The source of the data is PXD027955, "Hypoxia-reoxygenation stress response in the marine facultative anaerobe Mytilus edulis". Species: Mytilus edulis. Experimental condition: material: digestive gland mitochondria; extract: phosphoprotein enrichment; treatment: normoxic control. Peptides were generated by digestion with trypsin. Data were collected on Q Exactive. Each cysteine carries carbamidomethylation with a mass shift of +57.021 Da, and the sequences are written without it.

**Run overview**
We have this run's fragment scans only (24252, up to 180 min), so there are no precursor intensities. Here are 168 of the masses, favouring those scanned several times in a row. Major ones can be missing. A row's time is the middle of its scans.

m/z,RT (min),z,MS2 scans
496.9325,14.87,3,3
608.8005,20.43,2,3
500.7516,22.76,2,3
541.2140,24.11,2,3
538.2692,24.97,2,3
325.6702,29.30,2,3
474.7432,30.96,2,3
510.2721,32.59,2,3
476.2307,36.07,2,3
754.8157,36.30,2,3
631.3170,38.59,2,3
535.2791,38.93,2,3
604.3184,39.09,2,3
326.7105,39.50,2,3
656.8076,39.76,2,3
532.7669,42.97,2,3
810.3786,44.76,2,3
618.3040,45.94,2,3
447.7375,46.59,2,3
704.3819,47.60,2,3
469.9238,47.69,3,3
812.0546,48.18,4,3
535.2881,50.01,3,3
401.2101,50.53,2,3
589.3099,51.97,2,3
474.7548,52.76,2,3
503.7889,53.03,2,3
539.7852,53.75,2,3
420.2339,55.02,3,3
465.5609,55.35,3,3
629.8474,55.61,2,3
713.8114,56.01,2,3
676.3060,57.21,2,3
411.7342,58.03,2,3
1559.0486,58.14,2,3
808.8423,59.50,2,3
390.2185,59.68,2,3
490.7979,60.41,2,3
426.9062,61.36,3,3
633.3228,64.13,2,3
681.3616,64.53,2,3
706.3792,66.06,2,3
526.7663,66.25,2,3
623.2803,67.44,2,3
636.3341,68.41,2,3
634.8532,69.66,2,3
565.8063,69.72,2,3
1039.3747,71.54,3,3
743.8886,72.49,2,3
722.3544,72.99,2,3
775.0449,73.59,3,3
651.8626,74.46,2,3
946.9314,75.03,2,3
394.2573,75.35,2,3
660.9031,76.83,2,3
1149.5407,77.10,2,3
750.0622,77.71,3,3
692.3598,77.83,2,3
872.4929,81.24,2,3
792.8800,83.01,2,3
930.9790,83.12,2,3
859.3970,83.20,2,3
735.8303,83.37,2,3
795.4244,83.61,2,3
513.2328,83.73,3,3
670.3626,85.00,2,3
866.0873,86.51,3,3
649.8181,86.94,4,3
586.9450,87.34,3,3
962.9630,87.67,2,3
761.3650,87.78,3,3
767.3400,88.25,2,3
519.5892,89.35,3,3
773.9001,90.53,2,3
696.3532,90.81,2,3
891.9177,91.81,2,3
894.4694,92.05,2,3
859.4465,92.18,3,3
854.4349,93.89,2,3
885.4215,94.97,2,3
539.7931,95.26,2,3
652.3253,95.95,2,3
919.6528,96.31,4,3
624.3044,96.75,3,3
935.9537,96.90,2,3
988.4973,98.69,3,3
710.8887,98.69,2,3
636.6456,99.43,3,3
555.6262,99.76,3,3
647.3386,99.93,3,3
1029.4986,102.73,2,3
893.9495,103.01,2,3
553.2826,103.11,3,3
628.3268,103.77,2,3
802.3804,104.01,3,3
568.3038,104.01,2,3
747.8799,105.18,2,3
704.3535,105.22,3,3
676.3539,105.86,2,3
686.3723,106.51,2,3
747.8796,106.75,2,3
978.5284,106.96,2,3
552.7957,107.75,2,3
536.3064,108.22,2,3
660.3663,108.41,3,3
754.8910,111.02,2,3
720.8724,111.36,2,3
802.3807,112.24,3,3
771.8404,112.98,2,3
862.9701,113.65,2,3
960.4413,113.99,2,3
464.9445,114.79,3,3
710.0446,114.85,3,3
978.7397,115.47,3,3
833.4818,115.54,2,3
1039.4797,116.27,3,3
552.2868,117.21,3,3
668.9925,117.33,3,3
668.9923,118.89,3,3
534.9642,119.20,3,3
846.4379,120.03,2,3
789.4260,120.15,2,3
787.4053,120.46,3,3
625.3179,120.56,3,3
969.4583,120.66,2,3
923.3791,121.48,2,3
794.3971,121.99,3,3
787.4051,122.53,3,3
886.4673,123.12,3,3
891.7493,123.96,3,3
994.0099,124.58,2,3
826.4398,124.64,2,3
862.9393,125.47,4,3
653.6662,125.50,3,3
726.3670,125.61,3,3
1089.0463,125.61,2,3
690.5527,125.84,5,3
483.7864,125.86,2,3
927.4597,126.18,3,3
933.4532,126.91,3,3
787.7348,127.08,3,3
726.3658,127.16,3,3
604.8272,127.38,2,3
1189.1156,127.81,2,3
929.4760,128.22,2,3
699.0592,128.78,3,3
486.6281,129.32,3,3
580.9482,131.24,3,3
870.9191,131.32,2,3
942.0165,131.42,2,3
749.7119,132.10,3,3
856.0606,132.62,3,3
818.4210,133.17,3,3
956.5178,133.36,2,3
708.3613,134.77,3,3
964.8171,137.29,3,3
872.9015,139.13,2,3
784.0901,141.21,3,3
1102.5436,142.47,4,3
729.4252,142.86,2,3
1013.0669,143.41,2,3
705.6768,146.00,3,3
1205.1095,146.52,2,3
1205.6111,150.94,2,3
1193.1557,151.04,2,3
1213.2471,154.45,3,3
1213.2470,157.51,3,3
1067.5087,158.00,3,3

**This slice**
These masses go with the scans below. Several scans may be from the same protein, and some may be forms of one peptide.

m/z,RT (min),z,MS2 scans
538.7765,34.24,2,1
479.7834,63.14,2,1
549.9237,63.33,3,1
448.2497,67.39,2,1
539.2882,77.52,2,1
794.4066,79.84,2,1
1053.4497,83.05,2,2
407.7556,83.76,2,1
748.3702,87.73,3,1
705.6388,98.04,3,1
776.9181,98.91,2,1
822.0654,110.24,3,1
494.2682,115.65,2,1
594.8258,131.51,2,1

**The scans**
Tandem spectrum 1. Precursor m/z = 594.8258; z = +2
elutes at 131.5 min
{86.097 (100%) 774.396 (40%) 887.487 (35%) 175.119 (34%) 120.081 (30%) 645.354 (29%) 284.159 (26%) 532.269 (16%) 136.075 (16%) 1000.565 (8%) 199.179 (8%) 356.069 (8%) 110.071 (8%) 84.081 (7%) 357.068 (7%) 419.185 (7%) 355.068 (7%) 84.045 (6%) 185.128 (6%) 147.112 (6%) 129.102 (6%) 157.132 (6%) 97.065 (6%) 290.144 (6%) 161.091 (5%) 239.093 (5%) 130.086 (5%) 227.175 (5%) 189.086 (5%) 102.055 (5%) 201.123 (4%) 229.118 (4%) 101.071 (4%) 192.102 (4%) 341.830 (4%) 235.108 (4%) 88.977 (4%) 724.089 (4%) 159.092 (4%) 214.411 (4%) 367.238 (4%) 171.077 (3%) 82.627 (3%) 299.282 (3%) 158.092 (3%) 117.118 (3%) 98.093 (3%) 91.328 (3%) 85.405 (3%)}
What each peak is:
imm. L/I	86.097
y6	774.396
y7	887.487
y1	175.119
y5	645.354
b3-H2O	284.159
y4	532.269
y8	1000.565
internal LL-CO	199.179
y3	419.185
imm. E-H2O	84.045
y2	290.144
a2	161.091
internal LL	227.175
b2	189.086
imm. E	102.055
internal SL	201.123
b2-H2O	171.077
y1-NH3	158.092
Ranked matches: {"TSLLELIEDR": "99%"}
From: BLUF domain-containing protein (MEDL_51599, A0A8S3TZ59)

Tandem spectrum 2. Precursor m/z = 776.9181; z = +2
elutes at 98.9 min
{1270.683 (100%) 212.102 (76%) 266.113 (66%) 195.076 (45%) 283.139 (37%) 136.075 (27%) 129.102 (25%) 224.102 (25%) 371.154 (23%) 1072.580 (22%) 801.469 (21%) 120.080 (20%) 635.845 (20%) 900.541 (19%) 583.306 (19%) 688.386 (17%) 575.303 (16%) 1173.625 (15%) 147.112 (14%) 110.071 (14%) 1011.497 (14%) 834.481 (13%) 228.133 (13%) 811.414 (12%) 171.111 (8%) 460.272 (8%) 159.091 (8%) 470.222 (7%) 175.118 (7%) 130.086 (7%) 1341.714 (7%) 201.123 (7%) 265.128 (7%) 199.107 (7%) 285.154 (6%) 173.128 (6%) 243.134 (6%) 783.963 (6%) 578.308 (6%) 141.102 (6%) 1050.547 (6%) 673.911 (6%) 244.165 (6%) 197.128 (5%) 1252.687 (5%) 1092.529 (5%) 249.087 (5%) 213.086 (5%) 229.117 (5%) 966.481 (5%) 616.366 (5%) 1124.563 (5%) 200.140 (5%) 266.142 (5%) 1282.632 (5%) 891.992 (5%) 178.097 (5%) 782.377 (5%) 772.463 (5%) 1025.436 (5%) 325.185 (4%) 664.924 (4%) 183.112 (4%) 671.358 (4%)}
What each peak is:
y12	1270.683
b2	212.102
b3-NH3	266.113
b2-NH3	195.076
b3	283.139
y1-H2O	129.102
internal PTGD	371.154
y10	1072.580
y7	801.469
y12²⁺	635.845
y8	900.541
internal PTGDVL	583.306
y6	688.386
y5	575.303
y11	1173.625
y1	147.112
internal PT-CO	171.111
y4	460.272
internal PTGDV	470.222
y1-NH3	130.086
y13	1341.714
internal LD-CO	201.123
b3-H2O	265.128
internal PT	199.107
y11-H2O²⁺	578.308
y12-H2O	1252.687
internal LD	229.117
y13²⁺	671.358
Ranked matches: {"NPAPTGDVLLDEALK": "99%"}
From: GOLPH3 (MEDL_38802, A0A8S3SVT6)

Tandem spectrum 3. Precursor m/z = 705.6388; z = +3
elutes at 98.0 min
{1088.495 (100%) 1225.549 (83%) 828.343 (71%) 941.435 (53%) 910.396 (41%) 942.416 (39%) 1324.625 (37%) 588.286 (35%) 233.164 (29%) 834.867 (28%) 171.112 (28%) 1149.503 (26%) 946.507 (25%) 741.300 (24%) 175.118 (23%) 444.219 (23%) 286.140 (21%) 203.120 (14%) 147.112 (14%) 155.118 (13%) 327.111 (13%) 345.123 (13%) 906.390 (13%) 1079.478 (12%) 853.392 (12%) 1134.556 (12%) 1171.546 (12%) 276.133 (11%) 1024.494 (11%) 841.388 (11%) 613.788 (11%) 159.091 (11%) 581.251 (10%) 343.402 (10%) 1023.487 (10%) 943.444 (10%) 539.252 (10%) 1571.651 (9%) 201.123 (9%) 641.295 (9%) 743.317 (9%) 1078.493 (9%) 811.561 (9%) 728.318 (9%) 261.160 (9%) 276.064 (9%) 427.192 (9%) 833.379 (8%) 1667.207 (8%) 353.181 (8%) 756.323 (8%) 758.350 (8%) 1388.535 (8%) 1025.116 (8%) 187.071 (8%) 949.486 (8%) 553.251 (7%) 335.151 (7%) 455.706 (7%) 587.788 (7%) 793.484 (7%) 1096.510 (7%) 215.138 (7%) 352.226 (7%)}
What each peak is:
y8	1088.495
y9	1225.549
y6	828.343
y7	941.435
y10	1324.625
internal FL-CO	233.164
y13²⁺	834.867
b2	171.112
y5	741.300
y1	175.118
b3	286.140
internal CPS-H2O	327.111
internal CPS	345.123
y14-NH3²⁺	906.390
imm. W	159.091
internal PSCVH	581.251
internal LS	201.123
internal PSCVHF	728.318
internal FL	261.160
internal DC	276.064
internal AD	187.071
y2	335.151
Ranked matches: {"VADCPSCVHFLSGWYCR at M+1": "99%"}
From: Adenylate cyclase type 9 (MEDL_18127, A0A8S3RER8)

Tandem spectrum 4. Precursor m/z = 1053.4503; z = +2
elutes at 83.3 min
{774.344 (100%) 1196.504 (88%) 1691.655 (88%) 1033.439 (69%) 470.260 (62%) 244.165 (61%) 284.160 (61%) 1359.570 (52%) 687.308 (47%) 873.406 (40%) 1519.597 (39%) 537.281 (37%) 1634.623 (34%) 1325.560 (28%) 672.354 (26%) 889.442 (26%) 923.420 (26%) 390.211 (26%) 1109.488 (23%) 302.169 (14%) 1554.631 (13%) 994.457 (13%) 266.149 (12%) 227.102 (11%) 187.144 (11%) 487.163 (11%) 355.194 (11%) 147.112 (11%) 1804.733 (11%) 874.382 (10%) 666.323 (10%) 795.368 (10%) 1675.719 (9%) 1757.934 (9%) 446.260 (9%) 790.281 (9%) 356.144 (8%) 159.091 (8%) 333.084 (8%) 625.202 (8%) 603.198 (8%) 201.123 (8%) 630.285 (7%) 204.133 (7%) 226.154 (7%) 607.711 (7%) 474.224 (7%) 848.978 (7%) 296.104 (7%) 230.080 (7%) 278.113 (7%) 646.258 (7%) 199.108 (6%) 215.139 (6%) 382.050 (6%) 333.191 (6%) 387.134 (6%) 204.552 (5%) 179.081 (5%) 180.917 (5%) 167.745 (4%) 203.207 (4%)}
What each peak is:
y7	774.344
y10	1196.504
y14	1691.655
y9	1033.439
y4	470.260
y2	244.165
b3-H2O	284.160
y11	1359.570
y6	687.308
y8	873.406
y12	1519.597
y13	1634.623
b3	302.169
internal PE	227.102
internal TL-CO	187.144
internal CYY	487.163
y3-H2O	355.194
y1	147.112
y15	1804.733
internal GDC	333.084
b2	201.123
y5	630.285
y2-H2O	226.154
internal PE-CO	199.108
internal TL	215.139
internal CPE	387.134
Ranked matches: {"ISTLGDCYYCVSGCPEPK": "99%"}
From: Adenylate cyclase type 9 (MEDL_18127, A0A8S3RER8)

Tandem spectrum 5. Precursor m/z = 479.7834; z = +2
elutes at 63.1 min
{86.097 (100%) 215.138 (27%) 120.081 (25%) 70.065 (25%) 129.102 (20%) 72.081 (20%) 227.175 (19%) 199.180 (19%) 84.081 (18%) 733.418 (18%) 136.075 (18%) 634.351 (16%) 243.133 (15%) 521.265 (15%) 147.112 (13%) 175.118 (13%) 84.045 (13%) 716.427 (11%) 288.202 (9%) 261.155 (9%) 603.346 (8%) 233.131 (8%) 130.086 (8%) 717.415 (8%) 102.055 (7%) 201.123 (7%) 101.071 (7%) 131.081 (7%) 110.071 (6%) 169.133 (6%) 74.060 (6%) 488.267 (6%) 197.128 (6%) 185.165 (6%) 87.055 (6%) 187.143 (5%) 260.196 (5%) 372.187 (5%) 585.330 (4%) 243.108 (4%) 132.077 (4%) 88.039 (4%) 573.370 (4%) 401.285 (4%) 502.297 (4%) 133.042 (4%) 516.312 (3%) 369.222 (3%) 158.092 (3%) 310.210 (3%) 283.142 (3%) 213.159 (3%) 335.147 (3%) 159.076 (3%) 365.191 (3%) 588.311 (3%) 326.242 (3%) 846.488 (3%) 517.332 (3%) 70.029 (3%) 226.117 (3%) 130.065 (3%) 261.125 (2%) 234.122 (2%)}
What each peak is:
imm. L/I	86.097
a2	215.138
y1-H2O	129.102
imm. K-NH3	84.081
b2	243.133
y1	147.112
imm. E-H2O	84.045
y6	716.427
y2	261.155
y5	603.346
y1-NH3	130.086
imm. E	102.055
imm. Q	101.071
imm. T	74.060
imm. N	87.055
y3-NH3	372.187
y5-H2O	585.330
y4	502.297
Ranked matches: {"LELTLQNK": "99%"}
From: Uncharacterized protein (MEDL_37937, A0A8S3SSP0)

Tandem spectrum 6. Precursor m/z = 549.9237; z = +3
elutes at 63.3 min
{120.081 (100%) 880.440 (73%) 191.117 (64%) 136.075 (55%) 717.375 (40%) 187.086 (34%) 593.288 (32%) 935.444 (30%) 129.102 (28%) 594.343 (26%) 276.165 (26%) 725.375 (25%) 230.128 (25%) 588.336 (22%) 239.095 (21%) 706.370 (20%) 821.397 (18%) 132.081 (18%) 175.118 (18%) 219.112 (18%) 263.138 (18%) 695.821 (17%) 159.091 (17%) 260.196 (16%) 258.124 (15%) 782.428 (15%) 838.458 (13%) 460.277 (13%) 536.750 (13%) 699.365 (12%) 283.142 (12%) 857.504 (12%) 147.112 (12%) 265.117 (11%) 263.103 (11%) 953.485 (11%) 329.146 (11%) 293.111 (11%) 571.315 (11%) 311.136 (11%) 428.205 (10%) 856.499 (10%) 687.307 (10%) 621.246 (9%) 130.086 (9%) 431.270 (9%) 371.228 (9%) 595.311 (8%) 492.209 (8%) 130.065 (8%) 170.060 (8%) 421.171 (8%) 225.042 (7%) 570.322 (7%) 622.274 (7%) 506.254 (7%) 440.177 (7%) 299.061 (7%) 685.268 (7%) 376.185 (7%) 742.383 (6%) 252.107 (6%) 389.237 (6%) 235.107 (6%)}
What each peak is:
imm. F	120.081
y5	593.288
y8	935.444
y2	276.165
a2	230.128
y6	706.370
y7	821.397
y1	175.118
y12²⁺	695.821
imm. W	159.091
b2	258.124
y9²⁺	536.750
y12-NH3²⁺	687.307
b11²⁺	622.274
y4	506.254
Ranked matches: {"AWFGNHNDISTETR": "99%"}
From: SLC15A3_4 (MEDL_60575, A0A8S3URV3)
Likely interfering peptide: AFYEQAEIK (2+), giving y1 147.112, b2 219.112, y2 260.196, y3 389.237, y4 460.277, y5 588.336, y6 717.375, y7 880.440

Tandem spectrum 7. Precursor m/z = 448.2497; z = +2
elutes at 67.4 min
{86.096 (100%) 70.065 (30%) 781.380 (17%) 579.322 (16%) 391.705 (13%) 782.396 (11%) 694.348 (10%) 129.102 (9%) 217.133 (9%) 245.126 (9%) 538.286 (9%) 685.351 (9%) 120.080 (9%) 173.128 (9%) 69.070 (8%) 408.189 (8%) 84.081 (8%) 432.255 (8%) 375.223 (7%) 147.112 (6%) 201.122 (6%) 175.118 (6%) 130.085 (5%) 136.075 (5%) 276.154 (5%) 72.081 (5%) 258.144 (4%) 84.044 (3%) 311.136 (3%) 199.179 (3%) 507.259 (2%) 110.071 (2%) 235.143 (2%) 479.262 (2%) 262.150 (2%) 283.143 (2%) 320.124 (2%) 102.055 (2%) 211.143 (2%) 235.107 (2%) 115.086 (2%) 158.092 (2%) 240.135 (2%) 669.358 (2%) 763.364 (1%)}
What each peak is:
imm. L/I	86.096
imm. P	70.065
y6²⁺	391.705
y6	782.396
y1-H2O	129.102
internal PF-CO	217.133
internal PF	245.126
y4	538.286
y5	685.351
imm. F	120.080
internal PFY	408.189
imm. K-NH3	84.081
y3	375.223
y1	147.112
y1-NH3	130.085
imm. Y	136.075
y2	276.154
imm. V	72.081
y2-H2O	258.144
imm. E-H2O	84.044
internal FY	311.136
internal PFYV	507.259
internal FY-CO	283.143
imm. E	102.055
b2	211.143
Ranked matches: {"IPFYVEK": "99%"}
From: 2-hydroxyacyl-CoA lyase 1 (MEDL_29154, A0A8S3S7V4)
Likely interfering peptide: ISDFGLSR (2+), giving y1 175.118, b2 201.122, y2 262.150, y4 432.255, y5 579.322, y6 694.348, y7 781.380

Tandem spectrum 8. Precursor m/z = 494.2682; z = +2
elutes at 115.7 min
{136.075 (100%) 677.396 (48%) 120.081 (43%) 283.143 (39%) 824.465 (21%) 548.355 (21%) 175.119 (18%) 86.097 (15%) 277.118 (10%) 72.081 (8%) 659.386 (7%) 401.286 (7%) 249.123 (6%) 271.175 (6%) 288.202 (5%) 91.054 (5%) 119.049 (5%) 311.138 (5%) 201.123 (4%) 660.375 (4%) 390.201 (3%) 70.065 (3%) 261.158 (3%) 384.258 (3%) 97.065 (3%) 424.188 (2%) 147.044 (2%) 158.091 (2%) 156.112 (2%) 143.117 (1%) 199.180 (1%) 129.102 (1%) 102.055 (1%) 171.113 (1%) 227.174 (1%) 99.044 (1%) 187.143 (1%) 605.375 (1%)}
What each peak is:
imm. Y	136.075
y5	677.396
imm. F	120.081
a2	283.143
y6	824.465
y4	548.355
y1	175.119
imm. L/I	86.097
internal FE	277.118
y5-H2O	659.386
y3	401.286
internal FE-CO	249.123
y2-NH3	271.175
y2	288.202
b2	311.138
y5-NH3	660.375
internal EFL	390.201
internal FL	261.158
y3-NH3	384.258
internal FEF	424.188
y1-NH3	158.091
internal LI-CO	199.180
imm. E	102.055
internal LI	227.174
Ranked matches: {"YFEFLIR": "99%"}
From: Tim44-like domain-containing protein (MEDL_37127, A0A8S3SUG1)

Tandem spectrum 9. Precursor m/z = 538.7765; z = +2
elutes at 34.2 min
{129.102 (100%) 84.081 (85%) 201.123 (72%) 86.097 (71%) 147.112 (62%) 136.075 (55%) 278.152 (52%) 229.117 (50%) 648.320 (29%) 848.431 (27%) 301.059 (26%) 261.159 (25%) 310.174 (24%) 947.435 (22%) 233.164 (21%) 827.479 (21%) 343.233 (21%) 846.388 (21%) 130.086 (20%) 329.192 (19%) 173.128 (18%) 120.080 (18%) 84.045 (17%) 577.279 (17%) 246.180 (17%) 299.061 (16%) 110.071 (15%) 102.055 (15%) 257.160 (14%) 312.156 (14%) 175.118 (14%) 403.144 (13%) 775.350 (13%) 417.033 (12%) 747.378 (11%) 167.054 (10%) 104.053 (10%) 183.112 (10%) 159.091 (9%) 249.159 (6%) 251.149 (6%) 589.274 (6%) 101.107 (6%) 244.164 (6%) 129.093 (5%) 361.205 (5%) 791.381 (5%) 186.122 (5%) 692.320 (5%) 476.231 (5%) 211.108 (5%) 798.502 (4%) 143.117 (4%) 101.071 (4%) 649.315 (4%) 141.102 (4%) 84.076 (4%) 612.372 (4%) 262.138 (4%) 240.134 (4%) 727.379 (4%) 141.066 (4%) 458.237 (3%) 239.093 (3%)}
What each peak is:
y1-H2O	129.102
imm. K-NH3	84.081
a2	201.123
y1	147.112
b2	229.117
y6	648.320
y8	848.431
y1-NH3	130.086
imm. E-H2O	84.045
y5	577.279
y2	246.180
imm. E	102.055
b3-H2O	312.156
internal ATDD	403.144
y7	747.378
imm. K	101.107
y3	361.205
y4	476.231
b2-H2O	211.108
Ranked matches: {"VETVATDDVK": "99%"}
From: Resistance to inhibitors of cholinesterase protein 3 N-terminal domain-containing protein (MEDL_4343, A0A8S3Q385)

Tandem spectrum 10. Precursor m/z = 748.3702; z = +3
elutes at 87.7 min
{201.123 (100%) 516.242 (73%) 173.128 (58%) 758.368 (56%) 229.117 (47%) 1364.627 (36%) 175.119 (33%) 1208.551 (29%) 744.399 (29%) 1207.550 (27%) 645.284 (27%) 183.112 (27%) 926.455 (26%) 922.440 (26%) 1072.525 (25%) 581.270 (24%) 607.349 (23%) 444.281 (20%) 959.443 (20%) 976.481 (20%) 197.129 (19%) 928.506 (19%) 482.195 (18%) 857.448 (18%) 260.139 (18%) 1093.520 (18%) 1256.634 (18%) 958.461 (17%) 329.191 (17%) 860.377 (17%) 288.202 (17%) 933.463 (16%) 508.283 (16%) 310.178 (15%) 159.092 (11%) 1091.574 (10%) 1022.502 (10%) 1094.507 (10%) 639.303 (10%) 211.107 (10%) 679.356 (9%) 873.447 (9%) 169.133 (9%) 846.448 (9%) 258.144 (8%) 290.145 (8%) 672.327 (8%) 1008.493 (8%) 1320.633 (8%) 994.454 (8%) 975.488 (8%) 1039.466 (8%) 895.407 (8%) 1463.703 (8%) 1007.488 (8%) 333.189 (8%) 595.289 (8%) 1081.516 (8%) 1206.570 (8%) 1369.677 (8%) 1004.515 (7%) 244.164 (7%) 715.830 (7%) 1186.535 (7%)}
What each peak is:
b2	201.123
y4	516.242
a2	173.128
y6	758.368
y12	1364.627
y1	175.119
y5	645.284
b2-H2O	183.112
y7	857.448
b3	258.144
y2	290.145
y13	1463.703
y10	1206.570
y8	1004.515
Ranked matches: {"TVGINTGHVGTSDFVLEPEDR": "99%"}
From: Uncharacterized protein (MEDL_35610, A0A8S3SUQ1)

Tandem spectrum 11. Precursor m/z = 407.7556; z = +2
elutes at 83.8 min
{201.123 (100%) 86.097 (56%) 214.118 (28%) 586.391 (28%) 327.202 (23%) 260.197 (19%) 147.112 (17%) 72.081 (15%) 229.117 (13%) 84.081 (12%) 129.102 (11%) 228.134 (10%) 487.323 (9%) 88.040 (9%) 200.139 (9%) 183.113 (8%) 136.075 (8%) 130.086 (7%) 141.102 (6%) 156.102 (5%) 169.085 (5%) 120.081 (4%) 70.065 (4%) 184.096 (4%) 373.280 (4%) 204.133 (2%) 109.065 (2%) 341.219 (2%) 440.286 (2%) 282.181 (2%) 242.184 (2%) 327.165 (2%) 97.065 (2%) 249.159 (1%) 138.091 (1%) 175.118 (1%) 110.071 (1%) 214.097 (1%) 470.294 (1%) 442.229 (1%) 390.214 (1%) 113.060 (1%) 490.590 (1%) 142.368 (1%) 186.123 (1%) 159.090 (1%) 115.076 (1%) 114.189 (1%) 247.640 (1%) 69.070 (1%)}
What each peak is:
a2	201.123
imm. L/I	86.097
internal VN	214.118
y5	586.391
internal VNI	327.202
y2	260.197
y1	147.112
imm. V	72.081
b2	229.117
imm. K-NH3	84.081
y1-H2O	129.102
internal NI	228.134
y4	487.323
imm. D	88.040
internal NI-CO	200.139
y1-NH3	130.086
y3	373.280
internal NIL	341.219
internal VNIL	440.286
y2-H2O	242.184
y4-NH3	470.294
b4	442.229
internal VN-CO	186.123
Ranked matches: {"LDVNILK": "40%", "LDVNIIK": "40%"}
I/L variants: identical fragment masses.
From: TIR domain-containing protein (MEDL_62152, A0A8S3V9X8)

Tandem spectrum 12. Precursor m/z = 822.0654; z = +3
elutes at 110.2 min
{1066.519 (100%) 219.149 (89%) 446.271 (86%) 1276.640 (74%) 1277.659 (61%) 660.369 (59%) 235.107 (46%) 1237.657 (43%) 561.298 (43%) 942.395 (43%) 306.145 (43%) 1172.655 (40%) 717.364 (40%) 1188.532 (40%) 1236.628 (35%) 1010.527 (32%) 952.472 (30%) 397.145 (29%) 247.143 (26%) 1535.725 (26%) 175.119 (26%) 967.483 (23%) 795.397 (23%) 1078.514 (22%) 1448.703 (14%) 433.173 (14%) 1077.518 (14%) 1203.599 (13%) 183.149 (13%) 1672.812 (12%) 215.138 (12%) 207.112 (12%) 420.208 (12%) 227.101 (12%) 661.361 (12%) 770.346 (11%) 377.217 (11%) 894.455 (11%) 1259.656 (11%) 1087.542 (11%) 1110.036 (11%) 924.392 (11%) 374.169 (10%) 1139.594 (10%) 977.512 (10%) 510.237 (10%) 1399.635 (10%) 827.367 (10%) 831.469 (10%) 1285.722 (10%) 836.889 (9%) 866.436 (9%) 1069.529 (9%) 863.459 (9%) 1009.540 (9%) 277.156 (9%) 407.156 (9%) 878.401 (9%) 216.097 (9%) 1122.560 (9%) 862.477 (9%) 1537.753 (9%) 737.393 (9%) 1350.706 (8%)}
What each peak is:
y9	1066.519
a2	219.149
y4	446.271
y11	1276.640
y6	660.369
y5	561.298
b11	1188.532
y8	952.472
internal HSGD	397.145
b2	247.143
y14	1535.725
y1	175.119
y13	1448.703
internal DGLM(ox)	433.173
y15	1672.812
y15²⁺	836.889
internal NEY	407.156
Ranked matches: {"FVDGLM(ox)IHSGDPINEYVDTAVR": "99%"}
From: 40S ribosomal protein S3 (MEDL_56750, A0A8S3UUA7)

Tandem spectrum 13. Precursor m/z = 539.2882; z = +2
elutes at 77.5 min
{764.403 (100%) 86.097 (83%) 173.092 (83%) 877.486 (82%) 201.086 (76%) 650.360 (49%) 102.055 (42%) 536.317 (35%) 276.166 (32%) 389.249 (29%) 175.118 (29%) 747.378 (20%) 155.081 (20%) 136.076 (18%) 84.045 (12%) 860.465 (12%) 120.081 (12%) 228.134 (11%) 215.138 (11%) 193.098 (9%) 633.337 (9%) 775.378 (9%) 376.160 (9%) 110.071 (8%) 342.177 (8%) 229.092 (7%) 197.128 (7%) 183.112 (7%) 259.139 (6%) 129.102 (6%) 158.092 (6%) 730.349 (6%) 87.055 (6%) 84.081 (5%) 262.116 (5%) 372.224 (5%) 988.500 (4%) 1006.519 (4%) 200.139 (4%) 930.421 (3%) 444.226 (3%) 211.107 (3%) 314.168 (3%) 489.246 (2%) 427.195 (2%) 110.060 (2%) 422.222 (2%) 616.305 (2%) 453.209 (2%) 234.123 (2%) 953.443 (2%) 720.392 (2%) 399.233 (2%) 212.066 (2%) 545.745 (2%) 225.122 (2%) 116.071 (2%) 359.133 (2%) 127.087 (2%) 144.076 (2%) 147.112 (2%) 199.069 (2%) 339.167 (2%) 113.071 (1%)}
What each peak is:
y6	764.403
imm. L/I	86.097
a2	173.092
y7	877.486
b2	201.086
y5	650.360
imm. E	102.055
y4	536.317
y2	276.166
y3	389.249
y1	175.118
y6-NH3	747.378
imm. E-H2O	84.045
y7-NH3	860.465
imm. F	120.081
internal LN	228.134
internal LT	215.138
y5-NH3	633.337
internal NNF	376.160
internal LNN	342.177
internal NN	229.092
internal LT-H2O	197.128
y2-NH3	259.139
y1-NH3	158.092
imm. N	87.055
internal NF	262.116
y3-NH3	372.224
y8	1006.519
internal LN-CO	200.139
b3	314.168
internal LNNF	489.246
internal NF-CO	234.123
Ranked matches: {"AELNNFLTR": "99%"}
From: 40S ribosomal protein S3 (MEDL_56750, A0A8S3UUA7)

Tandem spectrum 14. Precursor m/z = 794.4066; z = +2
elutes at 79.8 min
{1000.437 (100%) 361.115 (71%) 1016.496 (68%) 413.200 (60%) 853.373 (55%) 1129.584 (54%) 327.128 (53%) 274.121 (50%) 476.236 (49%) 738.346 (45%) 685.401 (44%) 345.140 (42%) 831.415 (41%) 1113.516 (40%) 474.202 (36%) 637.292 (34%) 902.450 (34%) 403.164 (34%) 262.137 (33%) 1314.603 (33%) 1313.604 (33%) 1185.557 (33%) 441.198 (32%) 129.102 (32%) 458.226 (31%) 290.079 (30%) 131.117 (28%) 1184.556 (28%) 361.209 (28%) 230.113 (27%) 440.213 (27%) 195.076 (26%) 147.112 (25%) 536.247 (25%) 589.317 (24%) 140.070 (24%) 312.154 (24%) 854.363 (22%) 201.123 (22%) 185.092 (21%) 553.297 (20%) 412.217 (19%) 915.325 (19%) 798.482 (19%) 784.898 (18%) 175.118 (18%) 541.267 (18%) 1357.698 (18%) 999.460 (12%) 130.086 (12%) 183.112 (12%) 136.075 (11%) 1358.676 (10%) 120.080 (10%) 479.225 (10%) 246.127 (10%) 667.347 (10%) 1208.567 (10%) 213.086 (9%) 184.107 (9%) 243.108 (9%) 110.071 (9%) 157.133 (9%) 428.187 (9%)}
What each peak is:
b4-H2O	327.128
b4	345.140
b10	1113.516
y2	262.137
y1-H2O	129.102
y3	361.209
b3	230.113
y1	147.112
precursor-H2O²⁺	784.898
y11	1357.698
y1-NH3	130.086
imm. Y	136.075
Ranked matches: {"ATGDYYNISKLVDK at M+1": "65%"}
From: Uncharacterized protein (MEDL_66468, A0A8S3VCC3), if the peptide is right

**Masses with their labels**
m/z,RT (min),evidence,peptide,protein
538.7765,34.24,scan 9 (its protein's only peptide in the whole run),VETVATDDVK,Resistance to inhibitors of cholinesterase protein 3 N-terminal domain-containing protein (A0A8S3Q385) (rests on one peptide)
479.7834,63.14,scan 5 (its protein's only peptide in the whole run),LELTLQNK,Uncharacterized protein (A0A8S3SSP0) (rests on one peptide)
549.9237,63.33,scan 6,AWFGNHNDISTETR,SLC15A3_4 (A0A8S3URV3)
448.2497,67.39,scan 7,IPFYVEK,2-hydroxyacyl-CoA lyase 1 (A0A8S3S7V4)
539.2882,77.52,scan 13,AELNNFLTR,40S ribosomal protein S3 (A0A8S3UUA7)
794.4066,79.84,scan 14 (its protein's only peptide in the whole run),ATGDYYNISKLVDK at M+1 (uncertain),"Uncharacterized protein (A0A8S3VCC3), if the peptide is right (rests on one peptide)"
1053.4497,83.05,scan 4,ISTLGDCYYCVSGCPEPK,Adenylate cyclase type 9 (A0A8S3RER8)
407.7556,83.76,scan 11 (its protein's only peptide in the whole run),LDVNILK (I or L uncertain),TIR domain-containing protein (A0A8S3V9X8) (rests on one peptide)
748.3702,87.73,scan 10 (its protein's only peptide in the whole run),TVGINTGHVGTSDFVLEPEDR,Uncharacterized protein (A0A8S3SUQ1) (rests on one peptide)
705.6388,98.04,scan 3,VADCPSCVHFLSGWYCR at M+1,Adenylate cyclase type 9 (A0A8S3RER8)
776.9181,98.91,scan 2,NPAPTGDVLLDEALK,GOLPH3 (A0A8S3SVT6)
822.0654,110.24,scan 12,FVDGLM(ox)IHSGDPINEYVDTAVR,40S ribosomal protein S3 (A0A8S3UUA7)
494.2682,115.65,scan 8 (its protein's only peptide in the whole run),YFEFLIR,Tim44-like domain-containing protein (A0A8S3SUG1) (rests on one peptide)
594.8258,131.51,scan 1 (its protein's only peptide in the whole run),TSLLELIEDR,BLUF domain-containing protein (A0A8S3TZ59) (rests on one peptide)

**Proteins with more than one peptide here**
- Scans 3 and 4: 2 peptides of Adenylate cyclase type 9 (MEDL_18127, A0A8S3RER8). These scans cover residues 364-381 and 752-768 of its 1132 residues.
- Scans 12 and 13: 2 peptides of 40S ribosomal protein S3 (MEDL_56750, A0A8S3UUA7). These scans cover residues 19-27 and 152-173 of its 273 residues.